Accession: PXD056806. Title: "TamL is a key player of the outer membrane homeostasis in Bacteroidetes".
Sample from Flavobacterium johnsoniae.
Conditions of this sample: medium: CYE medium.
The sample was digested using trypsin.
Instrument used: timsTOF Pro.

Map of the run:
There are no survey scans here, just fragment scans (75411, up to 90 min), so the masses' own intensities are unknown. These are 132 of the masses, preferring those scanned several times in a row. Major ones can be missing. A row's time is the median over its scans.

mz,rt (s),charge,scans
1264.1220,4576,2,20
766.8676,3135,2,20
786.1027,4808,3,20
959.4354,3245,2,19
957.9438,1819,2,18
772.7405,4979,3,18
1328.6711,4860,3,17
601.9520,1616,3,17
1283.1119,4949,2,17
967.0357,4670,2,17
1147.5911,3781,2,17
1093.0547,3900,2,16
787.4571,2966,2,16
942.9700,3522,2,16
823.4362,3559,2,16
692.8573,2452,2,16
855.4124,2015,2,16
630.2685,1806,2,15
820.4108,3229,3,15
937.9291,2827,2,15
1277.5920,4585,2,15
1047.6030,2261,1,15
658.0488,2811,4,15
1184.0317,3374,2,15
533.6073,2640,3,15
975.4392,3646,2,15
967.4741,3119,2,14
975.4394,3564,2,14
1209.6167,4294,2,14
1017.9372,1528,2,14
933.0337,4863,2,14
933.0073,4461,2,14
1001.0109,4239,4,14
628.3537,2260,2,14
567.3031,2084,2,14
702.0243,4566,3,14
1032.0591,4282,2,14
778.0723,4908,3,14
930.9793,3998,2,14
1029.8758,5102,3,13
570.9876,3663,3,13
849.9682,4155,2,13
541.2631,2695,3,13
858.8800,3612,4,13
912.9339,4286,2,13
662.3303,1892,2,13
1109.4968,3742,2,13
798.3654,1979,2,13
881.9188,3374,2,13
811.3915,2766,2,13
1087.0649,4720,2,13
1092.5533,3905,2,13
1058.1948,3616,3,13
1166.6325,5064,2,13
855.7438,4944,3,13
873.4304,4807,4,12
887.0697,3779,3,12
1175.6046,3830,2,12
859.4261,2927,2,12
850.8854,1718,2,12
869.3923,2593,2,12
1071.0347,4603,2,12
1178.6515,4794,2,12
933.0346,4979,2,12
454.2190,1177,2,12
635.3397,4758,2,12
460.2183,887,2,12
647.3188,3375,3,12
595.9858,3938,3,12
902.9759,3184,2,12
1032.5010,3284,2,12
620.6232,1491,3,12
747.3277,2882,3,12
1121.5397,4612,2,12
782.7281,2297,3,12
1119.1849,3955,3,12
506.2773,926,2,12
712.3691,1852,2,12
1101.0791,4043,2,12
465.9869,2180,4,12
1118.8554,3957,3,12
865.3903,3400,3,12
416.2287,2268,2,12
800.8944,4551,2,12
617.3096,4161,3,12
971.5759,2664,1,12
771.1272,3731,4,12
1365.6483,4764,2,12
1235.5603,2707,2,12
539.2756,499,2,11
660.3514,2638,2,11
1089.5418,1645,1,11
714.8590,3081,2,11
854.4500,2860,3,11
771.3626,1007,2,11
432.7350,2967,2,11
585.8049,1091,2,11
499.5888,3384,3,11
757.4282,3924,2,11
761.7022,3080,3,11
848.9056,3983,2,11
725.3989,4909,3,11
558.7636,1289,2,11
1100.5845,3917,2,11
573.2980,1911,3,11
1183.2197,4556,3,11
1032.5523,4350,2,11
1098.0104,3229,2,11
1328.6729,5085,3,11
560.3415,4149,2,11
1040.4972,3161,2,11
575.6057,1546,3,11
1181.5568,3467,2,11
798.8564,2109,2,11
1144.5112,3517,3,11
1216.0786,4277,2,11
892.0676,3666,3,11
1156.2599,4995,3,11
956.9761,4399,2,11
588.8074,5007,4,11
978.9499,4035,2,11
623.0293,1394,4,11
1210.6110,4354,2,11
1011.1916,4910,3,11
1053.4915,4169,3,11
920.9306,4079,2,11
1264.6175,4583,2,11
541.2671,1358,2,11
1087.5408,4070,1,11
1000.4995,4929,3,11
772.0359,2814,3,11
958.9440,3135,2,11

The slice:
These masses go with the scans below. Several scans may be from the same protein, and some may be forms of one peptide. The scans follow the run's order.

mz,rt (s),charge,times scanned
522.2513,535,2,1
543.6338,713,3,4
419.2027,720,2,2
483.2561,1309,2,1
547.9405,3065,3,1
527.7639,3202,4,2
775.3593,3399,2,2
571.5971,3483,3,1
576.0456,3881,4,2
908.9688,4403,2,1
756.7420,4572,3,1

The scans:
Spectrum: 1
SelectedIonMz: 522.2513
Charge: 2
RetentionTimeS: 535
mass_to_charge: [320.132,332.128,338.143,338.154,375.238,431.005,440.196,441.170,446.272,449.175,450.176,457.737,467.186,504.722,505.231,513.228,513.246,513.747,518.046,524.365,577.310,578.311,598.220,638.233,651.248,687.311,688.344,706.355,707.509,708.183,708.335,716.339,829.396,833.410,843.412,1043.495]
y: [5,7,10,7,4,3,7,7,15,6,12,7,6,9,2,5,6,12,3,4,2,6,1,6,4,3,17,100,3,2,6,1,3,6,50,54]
Proposed sequence: EAHEMAVTR - almost certain, 99%
From: Nicotinamidase-related amidase (SAMN05444388_10728, A0A1M5QGX3)
Ion assignments:
706.355: y6
1043.495: precursor
843.412: y7
688.344: y6-H2O
446.272: y4
338.143: b3
332.128: EMA internal
513.246: precursor-H2O^2
449.175: b4-H2O
467.186: b4
320.132: b3-H2O
651.248: b6-H2O
375.238: y3
577.310: y5
598.220: b5

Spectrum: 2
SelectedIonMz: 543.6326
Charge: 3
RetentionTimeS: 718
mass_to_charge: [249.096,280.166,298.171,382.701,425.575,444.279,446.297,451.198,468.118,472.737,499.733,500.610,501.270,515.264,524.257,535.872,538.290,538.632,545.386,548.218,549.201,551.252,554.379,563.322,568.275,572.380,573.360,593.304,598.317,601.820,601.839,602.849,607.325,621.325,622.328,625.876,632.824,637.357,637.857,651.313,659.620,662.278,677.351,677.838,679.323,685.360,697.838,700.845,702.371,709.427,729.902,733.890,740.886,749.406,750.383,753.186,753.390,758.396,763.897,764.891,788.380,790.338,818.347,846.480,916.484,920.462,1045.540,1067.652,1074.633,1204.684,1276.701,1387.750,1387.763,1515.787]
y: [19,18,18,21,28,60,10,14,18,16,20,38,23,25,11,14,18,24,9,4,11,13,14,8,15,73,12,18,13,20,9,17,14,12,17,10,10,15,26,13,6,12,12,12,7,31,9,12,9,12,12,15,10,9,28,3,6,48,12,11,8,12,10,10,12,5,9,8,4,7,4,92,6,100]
Proposed sequence: IQNAHDLQHKPSIK - almost certain, 99%
From: Cytochrome C oxidase Cbb3 (Fjoh_2540, A5FGU4)
Ion assignments:
1515.787: y13
1387.750: y12
572.380: y5
444.279: y4
758.396: y13^2
685.360: b12^2
593.304: b10^2
637.357: y11^2
662.278: b6-NH3
709.427: y6
632.824: b11-H2O^2
601.839: y10^2
749.406: y13-H2O^2
679.323: b6
920.462: b8

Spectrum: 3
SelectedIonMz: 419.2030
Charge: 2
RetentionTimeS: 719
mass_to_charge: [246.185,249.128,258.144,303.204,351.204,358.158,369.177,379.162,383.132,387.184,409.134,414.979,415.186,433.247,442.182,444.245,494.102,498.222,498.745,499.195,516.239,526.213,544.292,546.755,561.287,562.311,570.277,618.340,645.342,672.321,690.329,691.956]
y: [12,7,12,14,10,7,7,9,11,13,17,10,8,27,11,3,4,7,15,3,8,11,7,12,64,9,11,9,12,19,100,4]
Proposed sequence: FEEEGVK - highly likely, 95%
From: Cytochrome C oxidase Cbb3 (Fjoh_2540, A5FGU4)
Ion assignments:
690.329: y6
561.287: y5
672.321: y6-H2O
303.204: y3
246.185: y2
249.128: a2

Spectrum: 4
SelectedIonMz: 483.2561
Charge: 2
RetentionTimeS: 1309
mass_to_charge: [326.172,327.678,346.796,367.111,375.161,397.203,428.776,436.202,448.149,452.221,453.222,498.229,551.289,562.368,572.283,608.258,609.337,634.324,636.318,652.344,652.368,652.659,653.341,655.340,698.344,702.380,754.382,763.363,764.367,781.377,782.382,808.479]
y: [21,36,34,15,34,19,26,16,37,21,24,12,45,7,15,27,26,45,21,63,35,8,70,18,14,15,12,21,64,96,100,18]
Proposed sequence: ALETVYNR - almost certain, 99%
From: Predicted collagenase (Porphyromonas type) MEROPS family U32 (Fjoh_0903, A5FLH8)
Ion assignments:
781.377: y6
764.367: y6-NH3
652.344: y5
634.324: y5-H2O
551.289: y4
452.221: y3
763.363: y6-H2O
397.203: b4-H2O

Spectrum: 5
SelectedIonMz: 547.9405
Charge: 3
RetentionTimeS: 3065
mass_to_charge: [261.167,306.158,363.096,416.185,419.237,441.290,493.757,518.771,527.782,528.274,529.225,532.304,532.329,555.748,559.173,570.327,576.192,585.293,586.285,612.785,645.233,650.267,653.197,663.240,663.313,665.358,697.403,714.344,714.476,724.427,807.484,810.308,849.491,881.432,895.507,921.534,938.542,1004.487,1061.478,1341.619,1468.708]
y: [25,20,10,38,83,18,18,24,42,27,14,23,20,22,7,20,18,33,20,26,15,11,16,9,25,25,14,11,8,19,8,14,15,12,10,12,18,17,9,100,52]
Proposed sequence: ATKGDDC(cam)SFKLPFR - highly likely, 90%
From: Predicted collagenase (Porphyromonas type) MEROPS family U32 (Fjoh_0903, A5FLH8)
Ion assignments:
1341.619: y11
419.237: y3
527.782: y8^2
585.293: y9^2
518.771: y8-H2O^2
555.748: b10^2
532.329: y4
363.096: DC(cam)S internal
807.484: y6

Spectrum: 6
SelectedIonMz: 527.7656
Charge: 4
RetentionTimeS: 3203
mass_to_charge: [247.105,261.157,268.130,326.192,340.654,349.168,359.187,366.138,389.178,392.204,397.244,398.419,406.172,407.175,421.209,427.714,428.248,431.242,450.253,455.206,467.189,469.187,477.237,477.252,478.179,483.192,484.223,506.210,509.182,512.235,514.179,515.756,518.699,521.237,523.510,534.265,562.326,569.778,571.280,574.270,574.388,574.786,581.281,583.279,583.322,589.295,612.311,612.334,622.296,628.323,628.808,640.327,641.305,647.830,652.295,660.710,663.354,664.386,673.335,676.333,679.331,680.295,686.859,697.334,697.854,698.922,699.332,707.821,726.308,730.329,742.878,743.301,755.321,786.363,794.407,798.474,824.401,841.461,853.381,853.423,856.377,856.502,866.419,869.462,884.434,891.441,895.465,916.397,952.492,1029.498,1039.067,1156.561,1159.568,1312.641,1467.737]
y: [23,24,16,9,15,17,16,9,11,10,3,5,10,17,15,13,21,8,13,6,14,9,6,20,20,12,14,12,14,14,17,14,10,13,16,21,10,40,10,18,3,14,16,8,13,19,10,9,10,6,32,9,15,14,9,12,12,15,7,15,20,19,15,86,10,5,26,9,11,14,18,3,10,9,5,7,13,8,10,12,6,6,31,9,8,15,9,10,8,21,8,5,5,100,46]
Proposed sequence: KYGGAYGVGVQYAHEMLKH - highly likely, 90%
From: Nicotinamidase-related amidase (SAMN05444388_10728, A0A1M5QGX3)
Ion assignments:
1312.641: y11
697.334: b7
569.778: y9-H2O^2
679.331: b7-H2O
477.252: b5
680.295: b7-NH3
349.168: b7^2
523.510: precursor-NH3^4
340.654: b7-NH3^2
647.830: y11-H2O^2
853.423: b9
389.178: b4-NH3
697.854: y12-NH3^2
622.296: b6-H2O
469.187: AHEM internal
952.492: b10
628.323: y10^2
794.407: y6
1156.561: y9

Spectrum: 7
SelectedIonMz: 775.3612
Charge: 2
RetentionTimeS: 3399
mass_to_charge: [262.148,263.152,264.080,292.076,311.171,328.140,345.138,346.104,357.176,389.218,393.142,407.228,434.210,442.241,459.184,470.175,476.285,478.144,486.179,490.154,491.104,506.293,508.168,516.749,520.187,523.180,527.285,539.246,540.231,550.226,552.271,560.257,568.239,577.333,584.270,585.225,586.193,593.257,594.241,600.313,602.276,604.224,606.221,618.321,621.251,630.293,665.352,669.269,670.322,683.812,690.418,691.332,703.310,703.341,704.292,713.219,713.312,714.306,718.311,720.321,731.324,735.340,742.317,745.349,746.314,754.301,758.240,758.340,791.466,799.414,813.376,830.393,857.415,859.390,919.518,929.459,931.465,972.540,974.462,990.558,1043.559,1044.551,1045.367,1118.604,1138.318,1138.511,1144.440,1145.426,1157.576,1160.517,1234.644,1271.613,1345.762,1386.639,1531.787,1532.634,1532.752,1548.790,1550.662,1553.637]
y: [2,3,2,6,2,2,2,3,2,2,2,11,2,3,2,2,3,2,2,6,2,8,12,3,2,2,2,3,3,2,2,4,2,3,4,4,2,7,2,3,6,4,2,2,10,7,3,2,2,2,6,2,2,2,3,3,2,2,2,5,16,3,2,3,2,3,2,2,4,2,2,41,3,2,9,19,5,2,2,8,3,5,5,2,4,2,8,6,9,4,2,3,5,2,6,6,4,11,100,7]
Proposed sequence: YDNDLVVEEYYK - almost certain, 99%
From: Cytochrome C oxidase Cbb3 (Fjoh_2540, A5FGU4)
Ion assignments:
830.393: y6
929.459: y7
731.324: y5
508.168: b4
621.251: b5
1157.576: y9
593.257: a5
602.276: y4
490.154: b4-H2O
720.321: b6
584.270: y4-H2O
604.224: b5-NH3
1271.613: y10
1386.639: y11
393.142: b3
813.376: y6-NH3
714.306: y5-NH3
713.312: y5-H2O
Another precursor seems to contribute: AMIDQAQTLTLTSR/2 at m/z 774.90, with y4 476.285, y5 577.333, b6 630.293, y6 690.418, y7 791.466, y8 919.518, y9 990.558

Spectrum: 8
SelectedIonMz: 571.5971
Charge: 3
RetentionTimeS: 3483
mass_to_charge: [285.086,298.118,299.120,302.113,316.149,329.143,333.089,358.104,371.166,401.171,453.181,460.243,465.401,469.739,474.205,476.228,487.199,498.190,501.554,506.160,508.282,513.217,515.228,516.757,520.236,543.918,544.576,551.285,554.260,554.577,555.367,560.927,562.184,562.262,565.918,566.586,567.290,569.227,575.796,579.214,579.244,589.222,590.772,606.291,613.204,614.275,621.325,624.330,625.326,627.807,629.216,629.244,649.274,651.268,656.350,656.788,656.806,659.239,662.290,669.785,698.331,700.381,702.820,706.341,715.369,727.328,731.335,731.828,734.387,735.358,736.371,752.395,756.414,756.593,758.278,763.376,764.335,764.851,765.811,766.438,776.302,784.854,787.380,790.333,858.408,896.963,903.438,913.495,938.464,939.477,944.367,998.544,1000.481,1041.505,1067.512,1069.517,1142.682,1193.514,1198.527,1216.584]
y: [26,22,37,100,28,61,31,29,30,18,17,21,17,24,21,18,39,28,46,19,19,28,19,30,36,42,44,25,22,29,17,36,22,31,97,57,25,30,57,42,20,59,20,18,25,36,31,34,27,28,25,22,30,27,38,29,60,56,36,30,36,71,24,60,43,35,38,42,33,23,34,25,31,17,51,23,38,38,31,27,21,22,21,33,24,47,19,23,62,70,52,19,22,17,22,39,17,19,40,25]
Proposed sequence: WDVNMEWQYEGKK - almost certain, 99%
From: Cytochrome C oxidase Cbb3 (Fjoh_2540, A5FGU4)
Ion assignments:
302.113: b2
565.918: precursor-NH3^3
938.464: y7
329.143: DVN internal
656.806: y10^2
706.341: y11^2
944.367: b7-NH3
758.278: b6-NH3
624.330: y5
734.387: y6-H2O
498.190: b4-NH3
752.395: y6
469.739: y7^2
735.358: y6-NH3
629.244: b5-NH3
1067.512: y8
474.205: VNME internal
590.772: y9-H2O^2
515.228: b4

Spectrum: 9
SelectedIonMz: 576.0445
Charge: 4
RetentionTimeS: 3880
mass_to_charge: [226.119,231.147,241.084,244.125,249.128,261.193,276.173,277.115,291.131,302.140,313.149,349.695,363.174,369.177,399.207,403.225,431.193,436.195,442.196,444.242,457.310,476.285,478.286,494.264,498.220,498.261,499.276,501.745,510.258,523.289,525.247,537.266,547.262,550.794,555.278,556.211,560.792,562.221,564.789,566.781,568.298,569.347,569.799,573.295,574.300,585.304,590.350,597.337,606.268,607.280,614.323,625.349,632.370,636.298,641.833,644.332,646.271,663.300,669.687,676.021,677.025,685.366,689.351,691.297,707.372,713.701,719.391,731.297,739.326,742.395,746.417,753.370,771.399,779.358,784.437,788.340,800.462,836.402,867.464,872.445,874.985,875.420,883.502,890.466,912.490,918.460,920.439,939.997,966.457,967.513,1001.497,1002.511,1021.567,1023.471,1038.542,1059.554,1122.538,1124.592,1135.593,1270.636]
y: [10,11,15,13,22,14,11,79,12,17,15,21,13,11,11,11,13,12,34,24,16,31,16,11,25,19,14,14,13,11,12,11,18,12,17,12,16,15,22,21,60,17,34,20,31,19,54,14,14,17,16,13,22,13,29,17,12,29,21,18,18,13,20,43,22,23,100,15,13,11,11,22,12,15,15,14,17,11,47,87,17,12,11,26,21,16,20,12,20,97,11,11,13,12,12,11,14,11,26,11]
Proposed sequence: FEEEGVKVTFPATFESDKIK - highly likely, 90%
From: Cytochrome C oxidase Cbb3 (Fjoh_2540, A5FGU4)
Ion assignments:
719.391: y6
967.513: y8
277.115: b2
568.298: y10^2
590.350: y5
691.297: b6
476.285: KVTF internal
663.300: a6
641.833: y11^2
1135.593: y10
444.242: SDKI internal
249.128: a2
874.985: y16-H2O^2
918.460: b8
501.745: b9-NH3^2
510.258: b9^2
939.997: y17-NH3^2
1038.542: y9
1001.497: b9-H2O

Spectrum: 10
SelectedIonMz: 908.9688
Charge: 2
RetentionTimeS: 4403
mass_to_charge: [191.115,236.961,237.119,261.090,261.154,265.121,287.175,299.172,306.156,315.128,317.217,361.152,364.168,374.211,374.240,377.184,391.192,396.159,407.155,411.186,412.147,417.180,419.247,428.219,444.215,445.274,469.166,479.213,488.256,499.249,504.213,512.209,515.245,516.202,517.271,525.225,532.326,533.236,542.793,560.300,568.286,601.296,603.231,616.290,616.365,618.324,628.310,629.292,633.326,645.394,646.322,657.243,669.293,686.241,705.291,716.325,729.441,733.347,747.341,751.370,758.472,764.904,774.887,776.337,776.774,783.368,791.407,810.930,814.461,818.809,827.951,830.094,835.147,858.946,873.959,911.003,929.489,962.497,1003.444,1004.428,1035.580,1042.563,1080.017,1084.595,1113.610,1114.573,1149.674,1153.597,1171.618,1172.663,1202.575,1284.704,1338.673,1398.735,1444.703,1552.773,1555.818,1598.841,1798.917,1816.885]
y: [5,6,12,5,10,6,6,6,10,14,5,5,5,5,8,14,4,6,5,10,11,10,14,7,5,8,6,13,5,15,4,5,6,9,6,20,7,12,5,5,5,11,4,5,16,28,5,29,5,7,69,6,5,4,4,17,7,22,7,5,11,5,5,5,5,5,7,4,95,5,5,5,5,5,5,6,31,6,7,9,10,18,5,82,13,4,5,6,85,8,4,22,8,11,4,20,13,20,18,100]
Proposed sequence: AFAENISPEELELLNK - almost certain, 99%
From: Transcriptional regulator, MarR family (SAMN05444388_102459, A0A1M6WYW5)
Ion assignments:
1171.618: y10
1084.595: y9
646.322: b6
629.292: b6-NH3
618.324: a6
733.347: b7
1284.704: y11
1598.841: y14
716.325: b7-NH3
616.365: y5
315.128: AEN internal
533.236: b5
1398.735: y12
261.154: y2
516.202: b5-NH3
374.240: y3
729.441: y6
791.407: y14-NH3^2
1153.597: y10-H2O
542.793: y9^2
191.115: a2
628.310: b6-H2O

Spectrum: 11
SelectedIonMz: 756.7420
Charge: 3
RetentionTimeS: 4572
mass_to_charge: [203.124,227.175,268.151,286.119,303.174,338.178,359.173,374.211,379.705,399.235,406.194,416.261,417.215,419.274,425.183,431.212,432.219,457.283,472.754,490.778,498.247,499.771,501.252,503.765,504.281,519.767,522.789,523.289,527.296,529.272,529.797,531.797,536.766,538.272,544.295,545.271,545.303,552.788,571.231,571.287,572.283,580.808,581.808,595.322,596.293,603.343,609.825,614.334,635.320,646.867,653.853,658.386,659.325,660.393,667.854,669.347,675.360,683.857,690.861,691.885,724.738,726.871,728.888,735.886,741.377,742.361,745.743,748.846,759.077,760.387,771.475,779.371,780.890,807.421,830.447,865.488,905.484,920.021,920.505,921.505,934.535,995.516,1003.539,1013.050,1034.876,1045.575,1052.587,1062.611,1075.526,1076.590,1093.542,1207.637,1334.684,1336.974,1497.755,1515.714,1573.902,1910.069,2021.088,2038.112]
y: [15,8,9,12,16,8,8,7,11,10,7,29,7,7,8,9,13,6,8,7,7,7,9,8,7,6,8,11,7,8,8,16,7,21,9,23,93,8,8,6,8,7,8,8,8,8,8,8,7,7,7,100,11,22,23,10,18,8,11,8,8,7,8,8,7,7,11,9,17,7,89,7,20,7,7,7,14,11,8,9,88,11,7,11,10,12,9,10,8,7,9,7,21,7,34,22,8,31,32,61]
Proposed sequence: MVQAGAHPITSLQYLLELQR - almost certain, 99%
From: Nicotinamidase-related amidase (SAMN05444388_10728, A0A1M5QGX3)
Ion assignments:
658.386: y5
545.303: y4
771.475: y6
934.535: y7
2038.112: y18
1497.755: b14
2021.088: y18-NH3
1910.069: y17
416.261: y3
667.854: b13^2
1334.684: b13
538.272: b11-H2O^2
303.174: y2
531.797: y8^2
203.124: a2
905.484: b9
1045.575: y8-NH3
659.325: b13-NH3^2
523.289: y8-NH3^2
920.021: y16^2
399.235: y3-NH3
1062.611: y8
1093.542: b11
227.175: LL internal
359.173: b3
503.765: b10^2
522.789: y8-H2O^2
1075.526: b11-H2O
1573.902: y13
527.296: y4-H2O

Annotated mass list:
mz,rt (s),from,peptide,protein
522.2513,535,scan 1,EAHEMAVTR,Nicotinamidase-related amidase (A0A1M5QGX3)
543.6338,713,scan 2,IQNAHDLQHKPSIK,Cytochrome C oxidase Cbb3 (A5FGU4)
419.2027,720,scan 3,FEEEGVK,Cytochrome C oxidase Cbb3 (A5FGU4)
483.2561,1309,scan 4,ALETVYNR,Predicted collagenase (Porphyromonas type) MEROPS family U32 (A5FLH8)
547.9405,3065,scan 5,ATKGDDC(cam)SFKLPFR,Predicted collagenase (Porphyromonas type) MEROPS family U32 (A5FLH8)
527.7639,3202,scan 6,KYGGAYGVGVQYAHEMLKH,Nicotinamidase-related amidase (A0A1M5QGX3)
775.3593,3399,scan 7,YDNDLVVEEYYK,Cytochrome C oxidase Cbb3 (A5FGU4)
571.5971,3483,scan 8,WDVNMEWQYEGKK,Cytochrome C oxidase Cbb3 (A5FGU4)
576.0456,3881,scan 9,FEEEGVKVTFPATFESDKIK,Cytochrome C oxidase Cbb3 (A5FGU4)
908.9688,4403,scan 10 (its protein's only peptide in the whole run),AFAENISPEELELLNK,"Transcriptional regulator, MarR family (A0A1M6WYW5) (rests on one peptide)"
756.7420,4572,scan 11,MVQAGAHPITSLQYLLELQR,Nicotinamidase-related amidase (A0A1M5QGX3)

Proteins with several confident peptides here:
- Scans 1, 6 and 11: 3 peptides of Nicotinamidase-related amidase (SAMN05444388_10728, A0A1M5QGX3). These scans cover residues 166-194 and 211-229 of its 229 residues.
- Scans 2, 3, 7, 8 and 9: 5 peptides of Cytochrome C oxidase Cbb3 (Fjoh_2540, A5FGU4). These scans cover residues 33-44, 56-89 and 127-139 of its 149 residues.
- Scans 4 and 5: 2 peptides of Predicted collagenase (Porphyromonas type) MEROPS family U32 (Fjoh_0903, A5FLH8). These scans cover residues 295-302 and 387-400 of its 413 residues.